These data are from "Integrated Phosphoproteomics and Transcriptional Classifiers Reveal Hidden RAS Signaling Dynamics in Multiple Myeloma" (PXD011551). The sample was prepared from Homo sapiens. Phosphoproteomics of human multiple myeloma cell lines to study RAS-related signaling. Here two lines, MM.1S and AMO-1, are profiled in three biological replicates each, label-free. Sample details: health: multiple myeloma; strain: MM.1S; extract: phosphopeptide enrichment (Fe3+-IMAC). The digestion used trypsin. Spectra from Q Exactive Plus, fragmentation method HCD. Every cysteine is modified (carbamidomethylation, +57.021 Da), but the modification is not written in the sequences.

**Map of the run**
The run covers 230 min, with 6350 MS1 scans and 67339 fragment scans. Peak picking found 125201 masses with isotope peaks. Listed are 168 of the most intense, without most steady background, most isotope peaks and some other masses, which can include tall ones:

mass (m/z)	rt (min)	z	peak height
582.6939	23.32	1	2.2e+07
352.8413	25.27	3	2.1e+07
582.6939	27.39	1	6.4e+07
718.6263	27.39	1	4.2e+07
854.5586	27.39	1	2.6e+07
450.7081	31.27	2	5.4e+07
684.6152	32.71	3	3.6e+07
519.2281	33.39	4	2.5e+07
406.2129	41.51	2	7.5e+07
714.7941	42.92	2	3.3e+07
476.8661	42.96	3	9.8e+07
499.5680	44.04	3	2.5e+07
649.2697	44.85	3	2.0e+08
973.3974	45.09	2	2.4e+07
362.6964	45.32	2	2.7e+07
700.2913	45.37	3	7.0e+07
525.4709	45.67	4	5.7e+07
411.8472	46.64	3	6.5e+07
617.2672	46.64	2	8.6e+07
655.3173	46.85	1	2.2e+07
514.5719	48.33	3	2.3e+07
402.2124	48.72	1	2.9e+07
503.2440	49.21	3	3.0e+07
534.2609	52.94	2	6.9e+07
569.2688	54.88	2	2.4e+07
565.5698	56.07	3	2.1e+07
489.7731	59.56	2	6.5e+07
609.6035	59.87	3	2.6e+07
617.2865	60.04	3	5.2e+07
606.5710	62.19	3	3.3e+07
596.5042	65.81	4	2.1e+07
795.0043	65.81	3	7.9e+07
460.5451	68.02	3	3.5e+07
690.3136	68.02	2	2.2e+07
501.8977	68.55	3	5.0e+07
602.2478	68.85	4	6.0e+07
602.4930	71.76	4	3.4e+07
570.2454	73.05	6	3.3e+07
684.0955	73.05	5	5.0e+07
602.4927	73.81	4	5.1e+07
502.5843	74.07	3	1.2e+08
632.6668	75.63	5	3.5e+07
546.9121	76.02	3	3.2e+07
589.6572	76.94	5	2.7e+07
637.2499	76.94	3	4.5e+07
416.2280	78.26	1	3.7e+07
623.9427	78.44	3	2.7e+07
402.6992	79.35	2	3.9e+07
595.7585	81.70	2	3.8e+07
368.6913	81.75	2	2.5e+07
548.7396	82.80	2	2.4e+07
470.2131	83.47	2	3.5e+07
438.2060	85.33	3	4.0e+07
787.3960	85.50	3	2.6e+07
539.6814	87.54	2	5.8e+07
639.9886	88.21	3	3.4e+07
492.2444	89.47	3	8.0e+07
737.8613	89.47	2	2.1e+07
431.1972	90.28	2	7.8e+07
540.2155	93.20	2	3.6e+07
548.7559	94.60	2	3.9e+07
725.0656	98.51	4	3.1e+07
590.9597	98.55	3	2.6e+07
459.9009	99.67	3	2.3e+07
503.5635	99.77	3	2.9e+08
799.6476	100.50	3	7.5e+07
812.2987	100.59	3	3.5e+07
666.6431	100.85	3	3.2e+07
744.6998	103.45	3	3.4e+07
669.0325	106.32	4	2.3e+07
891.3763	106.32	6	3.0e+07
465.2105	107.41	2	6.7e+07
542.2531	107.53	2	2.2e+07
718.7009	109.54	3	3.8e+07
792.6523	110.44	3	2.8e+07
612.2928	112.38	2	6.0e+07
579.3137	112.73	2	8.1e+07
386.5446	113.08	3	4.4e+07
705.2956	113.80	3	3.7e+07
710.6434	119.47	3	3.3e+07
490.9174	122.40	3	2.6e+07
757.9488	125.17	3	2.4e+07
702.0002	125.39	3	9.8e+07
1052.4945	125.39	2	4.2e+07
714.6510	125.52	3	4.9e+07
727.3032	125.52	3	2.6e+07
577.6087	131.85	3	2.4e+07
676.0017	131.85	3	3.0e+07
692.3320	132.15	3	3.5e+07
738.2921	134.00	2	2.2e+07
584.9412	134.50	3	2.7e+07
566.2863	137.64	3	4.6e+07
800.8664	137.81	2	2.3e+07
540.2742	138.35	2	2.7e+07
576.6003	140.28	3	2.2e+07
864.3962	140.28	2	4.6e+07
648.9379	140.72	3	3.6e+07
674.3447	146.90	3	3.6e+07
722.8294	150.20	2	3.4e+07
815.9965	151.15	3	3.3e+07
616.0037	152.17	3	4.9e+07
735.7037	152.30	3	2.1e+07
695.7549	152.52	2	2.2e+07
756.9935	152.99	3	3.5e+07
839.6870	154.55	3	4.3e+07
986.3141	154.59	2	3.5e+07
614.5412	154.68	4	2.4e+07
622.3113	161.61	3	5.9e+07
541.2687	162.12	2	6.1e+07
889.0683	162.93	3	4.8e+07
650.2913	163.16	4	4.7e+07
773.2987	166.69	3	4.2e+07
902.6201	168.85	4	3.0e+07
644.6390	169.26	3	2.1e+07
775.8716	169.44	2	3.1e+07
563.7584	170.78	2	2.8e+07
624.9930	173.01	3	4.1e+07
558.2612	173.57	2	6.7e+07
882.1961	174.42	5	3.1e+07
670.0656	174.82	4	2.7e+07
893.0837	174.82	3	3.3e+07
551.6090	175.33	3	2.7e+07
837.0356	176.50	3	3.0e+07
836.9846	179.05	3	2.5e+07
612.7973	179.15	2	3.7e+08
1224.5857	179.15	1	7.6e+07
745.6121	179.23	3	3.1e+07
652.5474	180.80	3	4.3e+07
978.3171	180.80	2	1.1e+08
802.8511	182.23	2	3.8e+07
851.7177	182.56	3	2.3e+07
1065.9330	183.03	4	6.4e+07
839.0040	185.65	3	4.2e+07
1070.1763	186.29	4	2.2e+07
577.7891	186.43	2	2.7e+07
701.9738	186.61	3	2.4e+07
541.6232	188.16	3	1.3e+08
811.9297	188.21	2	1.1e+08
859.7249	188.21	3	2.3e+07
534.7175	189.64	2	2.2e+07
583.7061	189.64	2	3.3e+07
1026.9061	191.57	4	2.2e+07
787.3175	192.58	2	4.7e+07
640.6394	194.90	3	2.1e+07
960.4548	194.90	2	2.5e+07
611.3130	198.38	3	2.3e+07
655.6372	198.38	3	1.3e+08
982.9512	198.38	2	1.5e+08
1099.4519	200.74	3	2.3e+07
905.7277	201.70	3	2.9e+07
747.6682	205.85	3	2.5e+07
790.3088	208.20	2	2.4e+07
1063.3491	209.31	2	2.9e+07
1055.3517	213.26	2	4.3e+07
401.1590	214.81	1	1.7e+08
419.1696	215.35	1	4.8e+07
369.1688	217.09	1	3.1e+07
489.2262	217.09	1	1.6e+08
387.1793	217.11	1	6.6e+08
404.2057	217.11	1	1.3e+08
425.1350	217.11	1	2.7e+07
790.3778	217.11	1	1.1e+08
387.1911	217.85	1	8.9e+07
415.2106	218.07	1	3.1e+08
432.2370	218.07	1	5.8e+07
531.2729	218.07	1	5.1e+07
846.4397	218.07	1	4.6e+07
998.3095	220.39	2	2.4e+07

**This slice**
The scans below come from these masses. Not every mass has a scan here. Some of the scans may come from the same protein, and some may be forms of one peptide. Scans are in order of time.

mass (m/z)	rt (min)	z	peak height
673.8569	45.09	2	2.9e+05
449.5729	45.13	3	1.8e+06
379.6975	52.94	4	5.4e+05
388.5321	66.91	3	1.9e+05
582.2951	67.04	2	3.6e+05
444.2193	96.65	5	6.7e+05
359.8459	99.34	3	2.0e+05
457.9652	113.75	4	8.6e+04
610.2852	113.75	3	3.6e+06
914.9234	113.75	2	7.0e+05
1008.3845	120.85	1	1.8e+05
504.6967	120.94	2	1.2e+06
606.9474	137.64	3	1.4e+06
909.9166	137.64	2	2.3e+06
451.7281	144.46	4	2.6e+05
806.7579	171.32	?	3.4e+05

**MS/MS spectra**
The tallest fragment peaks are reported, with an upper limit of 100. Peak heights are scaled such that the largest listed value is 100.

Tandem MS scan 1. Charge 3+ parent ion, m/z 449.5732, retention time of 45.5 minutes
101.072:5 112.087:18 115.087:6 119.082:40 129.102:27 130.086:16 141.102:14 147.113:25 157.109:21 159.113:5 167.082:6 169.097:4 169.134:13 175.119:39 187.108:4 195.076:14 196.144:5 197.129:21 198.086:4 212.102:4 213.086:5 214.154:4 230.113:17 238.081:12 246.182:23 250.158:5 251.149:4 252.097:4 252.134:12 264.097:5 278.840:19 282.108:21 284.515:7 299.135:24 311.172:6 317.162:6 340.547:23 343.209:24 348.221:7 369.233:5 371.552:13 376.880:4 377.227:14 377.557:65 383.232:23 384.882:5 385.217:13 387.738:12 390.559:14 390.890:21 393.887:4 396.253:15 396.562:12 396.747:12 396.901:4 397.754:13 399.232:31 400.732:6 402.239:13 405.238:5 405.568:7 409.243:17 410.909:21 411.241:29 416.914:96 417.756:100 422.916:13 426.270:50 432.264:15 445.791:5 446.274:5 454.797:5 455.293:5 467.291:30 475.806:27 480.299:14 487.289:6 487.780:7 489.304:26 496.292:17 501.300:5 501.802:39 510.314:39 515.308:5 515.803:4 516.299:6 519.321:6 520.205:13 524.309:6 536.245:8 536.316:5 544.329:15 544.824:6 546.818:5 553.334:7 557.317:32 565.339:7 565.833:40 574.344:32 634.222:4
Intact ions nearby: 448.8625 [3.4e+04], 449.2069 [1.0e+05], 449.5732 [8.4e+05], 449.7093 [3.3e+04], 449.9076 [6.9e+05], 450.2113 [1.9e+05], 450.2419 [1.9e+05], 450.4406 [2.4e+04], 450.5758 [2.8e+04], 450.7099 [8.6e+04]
Likeliest peptide: TQS(ph)VPVRRPAR
Match confidence: 99%
From: RAS protein activator like-3 (RASAL3, Q86YV0)
Labelled peaks: 417.76 = y7-17(2+) | 416.91 = parent-98(3+) | 426.27 = y7(2+) | 175.12 = y1 | 510.31 = y9-98(2+) | 574.34 = y10-98(2+) | 467.29 = y8-17(2+) | 475.81 = y8(2+) | 299.14 = b3-98 | 343.21 = y3 | 157.11 = y1-18 | 112.09 = R-17 immonium | 230.11 = b2 | 213.09 = b2-17 | 101.07 = Q immonium | 250.16 = y4(2+) | 369.23 = y6-17(2+) | 212.10 = b2-18

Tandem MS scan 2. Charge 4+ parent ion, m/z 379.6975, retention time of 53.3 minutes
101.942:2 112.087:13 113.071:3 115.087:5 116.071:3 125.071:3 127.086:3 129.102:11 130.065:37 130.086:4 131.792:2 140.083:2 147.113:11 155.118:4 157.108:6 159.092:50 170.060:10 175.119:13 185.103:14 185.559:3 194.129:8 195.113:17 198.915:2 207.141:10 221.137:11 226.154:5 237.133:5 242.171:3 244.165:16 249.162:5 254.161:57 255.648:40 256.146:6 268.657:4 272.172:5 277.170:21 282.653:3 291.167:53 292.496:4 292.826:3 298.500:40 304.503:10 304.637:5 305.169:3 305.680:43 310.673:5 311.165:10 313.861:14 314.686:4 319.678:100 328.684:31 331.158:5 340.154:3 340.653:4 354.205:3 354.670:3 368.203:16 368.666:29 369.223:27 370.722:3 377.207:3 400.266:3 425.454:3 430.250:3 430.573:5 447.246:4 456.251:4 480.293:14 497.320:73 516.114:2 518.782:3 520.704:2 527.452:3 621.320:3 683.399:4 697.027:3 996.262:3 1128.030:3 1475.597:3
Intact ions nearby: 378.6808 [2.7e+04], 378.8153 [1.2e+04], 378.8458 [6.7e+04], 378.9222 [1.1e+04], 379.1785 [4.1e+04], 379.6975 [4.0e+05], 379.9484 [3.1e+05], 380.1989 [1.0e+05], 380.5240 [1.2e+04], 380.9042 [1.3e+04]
Likeliest peptide: RRQS(ph)AGPWPRPK
Match confidence: 99%
From: RAS protein activator like-3 (RASAL3, Q86YV0)
Labelled peaks: 319.68 = b6-98(2+) | 497.32 = y4 | 254.16 = int PR | 291.17 = b5-98(2+) | 159.09 = W immonium | 255.65 = b4-98(2+) | 368.67 = b6(2+) | 368.20 = b7-98(2+) | 244.17 = y2 | 480.29 = y4-17 | 112.09 = R-17 immonium | 129.10 = y1-18 | 147.11 = y1 | 221.14 = b3(2+) | 157.11 = b2(2+) | 304.64 = b4(2+) | 249.16 = y4(2+) | 226.15 = y2-18 | 130.09 = y1-17 | 683.40 = y5 | 340.15 = b5(2+) | 400.27 = y3

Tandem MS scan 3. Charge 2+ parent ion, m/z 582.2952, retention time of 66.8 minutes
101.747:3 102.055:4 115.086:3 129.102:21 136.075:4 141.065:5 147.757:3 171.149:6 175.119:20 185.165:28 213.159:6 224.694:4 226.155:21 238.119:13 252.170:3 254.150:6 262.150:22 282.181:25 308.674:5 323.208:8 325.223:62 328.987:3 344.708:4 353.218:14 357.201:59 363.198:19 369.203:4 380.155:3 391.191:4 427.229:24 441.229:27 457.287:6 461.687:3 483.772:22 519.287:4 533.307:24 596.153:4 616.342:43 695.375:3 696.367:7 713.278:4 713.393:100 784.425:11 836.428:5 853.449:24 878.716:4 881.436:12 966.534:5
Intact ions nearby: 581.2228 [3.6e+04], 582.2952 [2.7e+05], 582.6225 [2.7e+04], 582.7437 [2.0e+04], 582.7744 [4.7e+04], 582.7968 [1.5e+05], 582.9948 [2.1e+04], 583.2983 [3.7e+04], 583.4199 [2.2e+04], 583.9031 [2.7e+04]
Likeliest peptide: VLS(ph)APPKESR
Match confidence: 99%
From: RAS protein activator like-3 (RASAL3, Q86YV0)
Labelled peaks: 713.39 = y6 | 357.20 = y6(2+) | 616.34 = y5 | 185.17 = a2 | 282.18 = b3-98 | 427.23 = y8-98(2+) | 533.31 = parent-98(2+) | 853.45 = y8-98 | 262.15 = y2 | 483.77 = y9-98(2+) | 226.16 = int PK | 175.12 = y1 | 353.22 = b4-98 | 784.43 = y7 | 323.21 = int PPK | 696.37 = y6-17 | 213.16 = b2 | 308.67 = y5(2+) | 966.53 = y9-98 | 391.19 = y3 | 102.06 = E immonium | 519.29 = y4 | 380.16 = b3 | 695.38 = y6-18

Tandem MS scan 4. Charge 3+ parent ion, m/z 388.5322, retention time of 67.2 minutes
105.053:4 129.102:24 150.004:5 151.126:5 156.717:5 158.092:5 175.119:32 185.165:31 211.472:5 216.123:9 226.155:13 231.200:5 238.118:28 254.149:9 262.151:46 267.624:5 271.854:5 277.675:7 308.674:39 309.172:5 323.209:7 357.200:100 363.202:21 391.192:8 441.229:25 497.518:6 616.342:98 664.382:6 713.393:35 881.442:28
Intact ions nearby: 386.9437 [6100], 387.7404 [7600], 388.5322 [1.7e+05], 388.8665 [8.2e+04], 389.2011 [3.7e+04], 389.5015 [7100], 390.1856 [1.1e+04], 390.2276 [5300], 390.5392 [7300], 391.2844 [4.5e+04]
The same neutral mass as scan 3, in a different charge state and at about the same time. Shared peaks include scan 3's y1, y2, y3, y5, y5(2+), y6 and y6(2+).
Likeliest peptide: VLS(ph)APPKESR
Match confidence: 99%
From: RAS protein activator like-3 (RASAL3, Q86YV0)
Labelled peaks: 357.20 = y6(2+) | 616.34 = y5 | 262.15 = y2 | 308.67 = y5(2+) | 713.39 = y6 | 175.12 = y1 | 185.17 = a2 | 226.16 = int PK | 391.19 = y3 | 323.21 = int PPK | 158.09 = y1-17

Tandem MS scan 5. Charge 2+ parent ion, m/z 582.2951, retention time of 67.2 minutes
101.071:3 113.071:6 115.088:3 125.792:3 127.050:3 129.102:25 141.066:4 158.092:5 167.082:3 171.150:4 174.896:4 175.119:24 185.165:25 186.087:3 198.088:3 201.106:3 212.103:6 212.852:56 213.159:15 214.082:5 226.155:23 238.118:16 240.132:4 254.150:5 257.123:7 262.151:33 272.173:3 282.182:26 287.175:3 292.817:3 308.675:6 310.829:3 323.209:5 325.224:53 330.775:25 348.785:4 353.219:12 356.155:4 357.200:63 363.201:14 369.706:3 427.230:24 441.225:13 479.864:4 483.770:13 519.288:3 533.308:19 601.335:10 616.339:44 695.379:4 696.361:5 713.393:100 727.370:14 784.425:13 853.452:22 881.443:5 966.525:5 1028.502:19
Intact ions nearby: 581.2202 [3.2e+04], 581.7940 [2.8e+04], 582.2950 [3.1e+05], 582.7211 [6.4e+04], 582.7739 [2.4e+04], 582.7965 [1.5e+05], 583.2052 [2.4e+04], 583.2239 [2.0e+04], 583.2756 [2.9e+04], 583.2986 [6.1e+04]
The same precursor as scan 3 and at about the same time. Recurring here: scan 3's y1, y2, y4, y5, y5(2+), y6, y6(2+) and y7.
Likeliest peptide: VLS(ph)APPKESR
Match confidence: 99%
From: RAS protein activator like-3 (RASAL3, Q86YV0)
Labelled peaks: 713.39 = y6 | 357.20 = y6(2+) | 616.34 = y5 | 262.15 = y2 | 282.18 = b3-98 | 185.17 = a2 | 175.12 = y1 | 427.23 = y8-98(2+) | 226.16 = int PK | 853.45 = y8-98 | 533.31 = parent-98(2+) | 213.16 = b2 | 483.77 = y9-98(2+) | 784.43 = y7 | 353.22 = b4-98 | 308.68 = y5(2+) | 158.09 = y1-17 | 696.36 = y6-17 | 323.21 = int PPK | 695.38 = y6-18 | 519.29 = y4

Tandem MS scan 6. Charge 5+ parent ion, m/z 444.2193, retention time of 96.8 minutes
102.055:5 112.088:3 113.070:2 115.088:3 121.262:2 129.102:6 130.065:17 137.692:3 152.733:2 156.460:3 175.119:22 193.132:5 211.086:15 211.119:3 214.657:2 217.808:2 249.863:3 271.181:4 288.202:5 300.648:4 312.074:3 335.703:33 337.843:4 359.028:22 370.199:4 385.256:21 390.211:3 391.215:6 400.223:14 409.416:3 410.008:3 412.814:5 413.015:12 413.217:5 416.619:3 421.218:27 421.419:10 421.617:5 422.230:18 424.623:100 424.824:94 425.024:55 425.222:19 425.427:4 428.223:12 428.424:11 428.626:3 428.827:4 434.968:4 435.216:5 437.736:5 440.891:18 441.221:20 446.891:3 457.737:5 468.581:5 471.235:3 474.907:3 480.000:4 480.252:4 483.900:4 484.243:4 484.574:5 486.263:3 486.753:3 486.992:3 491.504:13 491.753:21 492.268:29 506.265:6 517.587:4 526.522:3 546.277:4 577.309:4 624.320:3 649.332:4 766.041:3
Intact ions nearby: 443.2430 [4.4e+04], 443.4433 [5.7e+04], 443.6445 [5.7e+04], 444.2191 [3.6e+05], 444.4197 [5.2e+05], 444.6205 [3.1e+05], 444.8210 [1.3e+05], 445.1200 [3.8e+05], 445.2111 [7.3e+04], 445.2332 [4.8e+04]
Likeliest peptide: RS(ph)ESWARPRPDEERPLR
Match confidence: 60%
Alternatives: RSES(ph)WARPRPDEERPLR (40%)
From: RAS protein activator like-3 (RASAL3, Q86YV0)
Labelled peaks (top candidate): 424.62 = parent-98(5+) | 424.82 = parent-98(5+) 13C | 425.02 = parent-98(5+) 13C2 | 335.70 = y5(2+) | 175.12 = y1 | 385.26 = y3 | 425.22 = parent-98(5+) 13C3 | 422.23 = y10(3+) | 400.22 = y6(2+) | 391.22 = y6-18(2+) | 506.27 = y8(2+) | 193.13 = y3(2+) | 102.06 = E immonium | 288.20 = y2 | 457.74 = y7(2+) | 271.18 = y4(2+) | 337.84 = y8(3+) | 624.32 = y10-17(2+) | 112.09 = R-17 immonium

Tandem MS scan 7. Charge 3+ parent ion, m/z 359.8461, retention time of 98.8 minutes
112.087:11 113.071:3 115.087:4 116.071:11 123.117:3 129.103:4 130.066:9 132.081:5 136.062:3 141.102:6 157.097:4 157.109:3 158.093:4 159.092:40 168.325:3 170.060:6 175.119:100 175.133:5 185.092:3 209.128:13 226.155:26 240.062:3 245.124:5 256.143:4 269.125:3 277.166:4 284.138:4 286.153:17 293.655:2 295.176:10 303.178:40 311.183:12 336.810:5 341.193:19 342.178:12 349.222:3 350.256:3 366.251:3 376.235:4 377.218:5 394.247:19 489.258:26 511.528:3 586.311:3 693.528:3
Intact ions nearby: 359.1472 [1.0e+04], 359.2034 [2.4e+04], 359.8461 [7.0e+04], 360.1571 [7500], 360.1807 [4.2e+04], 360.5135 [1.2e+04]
Likeliest peptide: KPS(ph)VPWQR
Match confidence: 99%
From: RAS protein activator like-3 (RASAL3, Q86YV0)
Labelled peaks: 175.12 = y1 | 159.09 = W immonium | 303.18 = y2 | 489.26 = y3 | 226.16 = b2 | 394.25 = b4-98 | 286.15 = y2-17 | 209.13 = b2-17 | 112.09 = R-17 immonium | 295.18 = b3-98 | 256.14 = int PW-28 | 158.09 = y1-17 | 284.14 = int PW | 586.31 = y4 | 157.11 = y1-18 | 293.66 = y4(2+)

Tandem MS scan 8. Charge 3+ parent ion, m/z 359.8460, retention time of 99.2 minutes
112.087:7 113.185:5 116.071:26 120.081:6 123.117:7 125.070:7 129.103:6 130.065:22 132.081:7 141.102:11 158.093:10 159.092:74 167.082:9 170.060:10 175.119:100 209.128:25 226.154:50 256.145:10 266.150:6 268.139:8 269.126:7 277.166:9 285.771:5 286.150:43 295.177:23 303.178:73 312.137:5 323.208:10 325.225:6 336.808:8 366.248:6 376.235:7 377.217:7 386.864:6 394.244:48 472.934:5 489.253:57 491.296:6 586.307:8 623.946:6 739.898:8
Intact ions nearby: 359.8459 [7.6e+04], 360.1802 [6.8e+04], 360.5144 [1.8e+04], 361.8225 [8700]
Same precursor as scan 7 and at about the same time. Recurring here: that scan's b2, y1, y2, y3 and y4.
Likeliest peptide: KPS(ph)VPWQR
Match confidence: 99%
From: RAS protein activator like-3 (RASAL3, Q86YV0)
Labelled peaks: 175.12 = y1 | 159.09 = W immonium | 303.18 = y2 | 489.25 = y3 | 226.15 = b2 | 394.24 = b4-98 | 286.15 = y2-17 | 209.13 = b2-17 | 295.18 = b3-98 | 158.09 = y1-17 | 586.31 = y4 | 112.09 = R-17 immonium | 491.30 = b5-98

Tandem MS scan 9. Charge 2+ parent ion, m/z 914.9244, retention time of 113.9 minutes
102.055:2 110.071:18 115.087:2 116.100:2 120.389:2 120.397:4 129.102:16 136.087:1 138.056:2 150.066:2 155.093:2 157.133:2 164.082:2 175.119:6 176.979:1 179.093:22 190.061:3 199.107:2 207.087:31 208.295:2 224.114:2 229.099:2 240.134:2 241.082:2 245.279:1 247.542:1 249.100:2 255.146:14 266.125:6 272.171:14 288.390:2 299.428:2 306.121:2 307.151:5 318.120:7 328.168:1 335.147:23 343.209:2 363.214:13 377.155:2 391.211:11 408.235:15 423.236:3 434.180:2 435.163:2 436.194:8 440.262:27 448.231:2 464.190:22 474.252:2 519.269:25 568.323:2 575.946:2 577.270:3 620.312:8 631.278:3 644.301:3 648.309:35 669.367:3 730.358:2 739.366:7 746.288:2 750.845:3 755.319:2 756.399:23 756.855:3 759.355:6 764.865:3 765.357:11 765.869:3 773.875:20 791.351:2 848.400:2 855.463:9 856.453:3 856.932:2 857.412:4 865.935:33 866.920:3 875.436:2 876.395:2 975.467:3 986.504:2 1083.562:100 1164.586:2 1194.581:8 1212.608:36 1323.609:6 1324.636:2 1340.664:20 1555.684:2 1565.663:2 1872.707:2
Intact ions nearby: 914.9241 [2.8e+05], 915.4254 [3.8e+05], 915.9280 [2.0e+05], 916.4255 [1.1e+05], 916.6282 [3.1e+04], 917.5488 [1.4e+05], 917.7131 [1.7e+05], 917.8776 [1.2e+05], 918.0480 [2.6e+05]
Likeliest peptide: ALS(ph)HQEPMVSTQPAPR
Match confidence: 99%
From: RAS protein activator like-3 (RASAL3, Q86YV0)
Labelled peaks: 1083.56 = y10 | 1212.61 = y11 | 648.31 = b6-98 | 865.94 = parent-98(2+) | 440.26 = y4 | 519.27 = b5-98 | 756.40 = y7 | 1340.66 = y12 | 773.88 = y14-98(2+) | 110.07 = H immonium | 255.15 = y2-17 | 272.17 = y2 | 391.21 = b4-98 | 855.46 = y8 | 1194.58 = y11-18 | 739.37 = y13(2+) | 175.12 = y1 | 266.13 = int HQ | 423.24 = y4-17 | 669.37 = y6 | 975.47 = b9-98 | 568.32 = y5 | 876.40 = b8-98 | 102.06 = E immonium | 986.50 = y9 | 157.13 = a2 | 229.10 = int PM | 746.29 = b6 | 730.36 = b14-98(2+) | 343.21 = y3 | 328.17 = int PMV

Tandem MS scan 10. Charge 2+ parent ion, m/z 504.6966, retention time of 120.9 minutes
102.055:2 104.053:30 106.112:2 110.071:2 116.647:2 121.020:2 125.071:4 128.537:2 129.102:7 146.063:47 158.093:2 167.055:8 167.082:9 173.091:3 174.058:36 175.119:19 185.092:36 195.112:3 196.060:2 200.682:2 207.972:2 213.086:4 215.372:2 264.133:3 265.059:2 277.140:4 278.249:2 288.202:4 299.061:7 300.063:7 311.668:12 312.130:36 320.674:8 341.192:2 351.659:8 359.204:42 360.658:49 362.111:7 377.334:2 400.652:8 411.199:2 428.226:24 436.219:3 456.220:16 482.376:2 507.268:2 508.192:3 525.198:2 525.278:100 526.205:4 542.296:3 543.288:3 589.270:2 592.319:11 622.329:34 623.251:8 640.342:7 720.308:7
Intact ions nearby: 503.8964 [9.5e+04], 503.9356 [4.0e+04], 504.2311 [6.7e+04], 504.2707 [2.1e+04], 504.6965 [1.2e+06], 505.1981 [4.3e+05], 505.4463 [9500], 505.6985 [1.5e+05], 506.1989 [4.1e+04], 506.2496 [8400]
Likeliest peptide: (ac)-MDPPS(ph)PSR
Match confidence: 99%
From: RAS protein activator like-3 (RASAL3, Q86YV0)
Labelled peaks: 525.28 = y5-98 | 360.66 = y6(2+) | 146.06 = a1 | 359.20 = y3 | 312.13 = y5(2+) | 174.06 = b1 | 185.09 = int PS | 622.33 = y6-98 | 104.05 = M immonium | 428.23 = y4-98 | 175.12 = y1 | 311.67 = y6-98(2+) | 167.08 = int PS-18 | 623.25 = y5 | 720.31 = y6 | 362.11 = int PPS(ph) | 213.09 = int DP | 526.21 = y4 | 195.11 = int PP | 508.19 = y4-18 | 341.19 = y3-18 | 158.09 = y1-17 | 265.06 = int PS(ph)

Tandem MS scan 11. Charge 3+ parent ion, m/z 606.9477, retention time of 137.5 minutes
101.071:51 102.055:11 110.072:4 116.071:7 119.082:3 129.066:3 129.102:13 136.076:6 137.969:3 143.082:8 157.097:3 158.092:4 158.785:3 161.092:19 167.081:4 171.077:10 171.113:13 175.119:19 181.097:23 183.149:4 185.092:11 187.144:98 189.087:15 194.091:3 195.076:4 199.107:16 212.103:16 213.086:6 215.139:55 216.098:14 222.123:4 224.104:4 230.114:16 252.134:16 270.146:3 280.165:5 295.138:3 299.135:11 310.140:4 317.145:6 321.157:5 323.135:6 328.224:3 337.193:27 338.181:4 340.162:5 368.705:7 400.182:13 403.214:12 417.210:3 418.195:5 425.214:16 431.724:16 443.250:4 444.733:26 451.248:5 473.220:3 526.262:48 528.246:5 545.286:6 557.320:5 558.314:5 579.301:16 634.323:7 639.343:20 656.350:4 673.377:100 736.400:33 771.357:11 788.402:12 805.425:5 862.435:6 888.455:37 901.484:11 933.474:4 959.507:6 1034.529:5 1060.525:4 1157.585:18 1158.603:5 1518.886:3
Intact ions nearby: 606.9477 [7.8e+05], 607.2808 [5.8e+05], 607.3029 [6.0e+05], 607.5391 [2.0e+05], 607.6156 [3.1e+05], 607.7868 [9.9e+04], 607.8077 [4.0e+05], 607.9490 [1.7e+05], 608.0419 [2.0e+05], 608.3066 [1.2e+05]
Likeliest peptide: TSQTQPTATS(ph)PLTSYR
Match confidence: 95%
From: RAS protein activator like-3 (RASAL3, Q86YV0)
Labelled peaks: 101.07 = Q immonium | 526.26 = y4 | 736.40 = y6 | 639.34 = y5 | 161.09 = a2 | 175.12 = y1 | 252.13 = int PTA-18 | 425.21 = y3 | 189.09 = b2 | 400.18 = b4-18 | 403.21 = y7-98(2+) | 299.14 = b3-18 | 171.08 = b2-18 | 368.71 = y6(2+) | 136.08 = Y immonium | 317.15 = b3 | 418.20 = b4 | 528.25 = b5-18 | 805.43 = y7-98 | 321.16 = y2-17 | 158.09 = y1-17 | 338.18 = y2 | 270.15 = int PTA

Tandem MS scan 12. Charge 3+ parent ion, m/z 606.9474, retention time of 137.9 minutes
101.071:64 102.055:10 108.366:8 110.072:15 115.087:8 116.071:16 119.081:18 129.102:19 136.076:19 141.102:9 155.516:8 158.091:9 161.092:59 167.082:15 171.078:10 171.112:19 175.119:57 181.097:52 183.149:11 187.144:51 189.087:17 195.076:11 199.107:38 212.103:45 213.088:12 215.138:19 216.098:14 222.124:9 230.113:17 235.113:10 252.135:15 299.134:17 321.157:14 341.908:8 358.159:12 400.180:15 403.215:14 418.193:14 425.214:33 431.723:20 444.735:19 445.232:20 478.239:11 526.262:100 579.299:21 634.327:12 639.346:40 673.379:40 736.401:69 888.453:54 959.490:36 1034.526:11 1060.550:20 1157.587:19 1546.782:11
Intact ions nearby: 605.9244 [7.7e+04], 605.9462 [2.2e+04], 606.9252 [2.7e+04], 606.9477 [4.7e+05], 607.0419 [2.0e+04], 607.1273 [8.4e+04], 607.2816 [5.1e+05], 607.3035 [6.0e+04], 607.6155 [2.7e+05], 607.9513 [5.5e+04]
The same precursor as scan 11 and at about the same time. The peaks in common include that scan's b2, b4, y1, y3, y4, y5 and y6.
Likeliest peptide: TSQTQPTATS(ph)PLTSYR
Match confidence: 90%
From: RAS protein activator like-3 (RASAL3, Q86YV0)
Labelled peaks: 526.26 = y4 | 736.40 = y6 | 101.07 = Q immonium | 161.09 = a2 | 175.12 = y1 | 639.35 = y5 | 425.21 = y3 | 136.08 = Y immonium | 189.09 = b2 | 299.13 = b3-18 | 400.18 = b4-18 | 418.19 = b4 | 403.22 = y7-98(2+) | 321.16 = y2-17 | 171.08 = b2-18 | 158.09 = y1-17

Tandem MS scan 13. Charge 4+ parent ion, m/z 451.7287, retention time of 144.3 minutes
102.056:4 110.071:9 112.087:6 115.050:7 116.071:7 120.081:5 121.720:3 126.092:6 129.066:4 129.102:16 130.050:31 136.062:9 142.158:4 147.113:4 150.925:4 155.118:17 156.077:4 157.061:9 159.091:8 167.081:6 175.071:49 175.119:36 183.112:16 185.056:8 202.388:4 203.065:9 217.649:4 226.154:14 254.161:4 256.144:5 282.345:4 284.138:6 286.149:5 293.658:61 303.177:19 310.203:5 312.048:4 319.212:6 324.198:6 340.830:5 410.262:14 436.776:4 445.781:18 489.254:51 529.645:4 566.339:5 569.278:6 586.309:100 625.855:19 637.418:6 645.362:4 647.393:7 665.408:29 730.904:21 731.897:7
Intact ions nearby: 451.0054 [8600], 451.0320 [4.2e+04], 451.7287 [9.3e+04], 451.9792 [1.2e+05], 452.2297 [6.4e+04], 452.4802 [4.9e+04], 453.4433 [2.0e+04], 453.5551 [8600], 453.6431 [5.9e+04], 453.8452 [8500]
Against scan 7, the neutral mass is about 726.37 Da heavier. Shared peaks include that scan's y1, y2, y3, y4 and y4(2+).
Likeliest peptide: DSAS(ph)LPRKPSVPWQR
Match confidence: 65%
Alternatives: DS(ph)ASLPRKPSVPWQR (20%); something else (15%)
From: RAS protein activator like-3 (RASAL3, Q86YV0)
Labelled peaks (top candidate): 586.31 = y4 | 293.66 = y4(2+) | 489.25 = y3 | 175.07 = a2 | 175.12 = y1 | 665.41 = int PRKPSV | 303.18 = y2 | 625.86 = y10(2+) | 226.15 = int KP | 203.07 = b2 | 159.09 = W immonium | 185.06 = b2-18 | 284.14 = int PW | 569.28 = y4-17 | 112.09 = R-17 immonium | 286.15 = y2-17 | 256.14 = int PW-28 | 566.34 = int PRKPS | 254.16 = int PR

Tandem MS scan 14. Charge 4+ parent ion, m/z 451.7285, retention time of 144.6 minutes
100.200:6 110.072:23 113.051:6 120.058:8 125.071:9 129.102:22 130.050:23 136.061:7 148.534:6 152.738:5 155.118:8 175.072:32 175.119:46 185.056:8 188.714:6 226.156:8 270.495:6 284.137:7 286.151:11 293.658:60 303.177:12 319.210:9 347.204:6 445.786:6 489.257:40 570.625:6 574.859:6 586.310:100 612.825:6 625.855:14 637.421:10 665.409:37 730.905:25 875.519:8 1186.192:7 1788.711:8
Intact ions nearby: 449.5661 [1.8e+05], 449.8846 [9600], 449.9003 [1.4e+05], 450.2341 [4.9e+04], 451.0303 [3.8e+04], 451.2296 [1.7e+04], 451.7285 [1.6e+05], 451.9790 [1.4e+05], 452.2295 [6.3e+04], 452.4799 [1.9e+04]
Compared with scan 7, the neutral mass is about 726.37 Da heavier. The peaks in common include that scan's y1, y2, y3, y4 and y4(2+).
Likeliest peptide: DS(ph)ASLPRKPSVPWQR
Match confidence: 65%
Alternatives: DSAS(ph)LPRKPSVPWQR (20%)
From: RAS protein activator like-3 (RASAL3, Q86YV0)
Labelled peaks (top candidate): 586.31 = y4 | 293.66 = y4(2+) | 175.12 = y1 | 489.26 = y3 | 665.41 = int PRKPSV | 625.86 = y10(2+) | 303.18 = y2 | 286.15 = y2-17 | 226.16 = int KP | 185.06 = b2-98 | 284.14 = int PW

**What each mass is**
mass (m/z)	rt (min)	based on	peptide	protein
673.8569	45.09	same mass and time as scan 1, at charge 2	TQS(ph)VPVRRPAR	RASAL3
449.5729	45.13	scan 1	TQS(ph)VPVRRPAR	RASAL3
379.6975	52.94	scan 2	RRQS(ph)AGPWPRPK	RASAL3
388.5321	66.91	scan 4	VLS(ph)APPKESR	RASAL3
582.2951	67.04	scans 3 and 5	VLS(ph)APPKESR	RASAL3
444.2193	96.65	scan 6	RS(ph)ESWARPRPDEERPLR (site uncertain)	RASAL3
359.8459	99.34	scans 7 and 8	KPS(ph)VPWQR	RASAL3
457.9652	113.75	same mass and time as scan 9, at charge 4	ALS(ph)HQEPMVSTQPAPR	RASAL3
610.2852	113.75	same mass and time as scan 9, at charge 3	ALS(ph)HQEPMVSTQPAPR	RASAL3
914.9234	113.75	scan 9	ALS(ph)HQEPMVSTQPAPR	RASAL3
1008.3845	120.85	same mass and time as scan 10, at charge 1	(ac)-MDPPS(ph)PSR	RASAL3
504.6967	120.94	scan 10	(ac)-MDPPS(ph)PSR	RASAL3
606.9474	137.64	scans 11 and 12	TSQTQPTATS(ph)PLTSYR	RASAL3
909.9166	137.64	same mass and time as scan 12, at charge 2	TSQTQPTATS(ph)PLTSYR	RASAL3
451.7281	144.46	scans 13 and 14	DS(ph)ASLPRKPSVPWQR (site uncertain)	RASAL3
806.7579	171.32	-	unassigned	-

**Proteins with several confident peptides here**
- Scans 1, 2, 3, 4, 5, 6, 7, 8, 9, 10, 11, 12, 13 and 14: 9 peptides of RAS protein activator like-3 (RASAL3, Q86YV0). These scans cover residues 1-24, 49-64, 70-79, 793-809, 817-839 and 856-870 of its 1011 residues.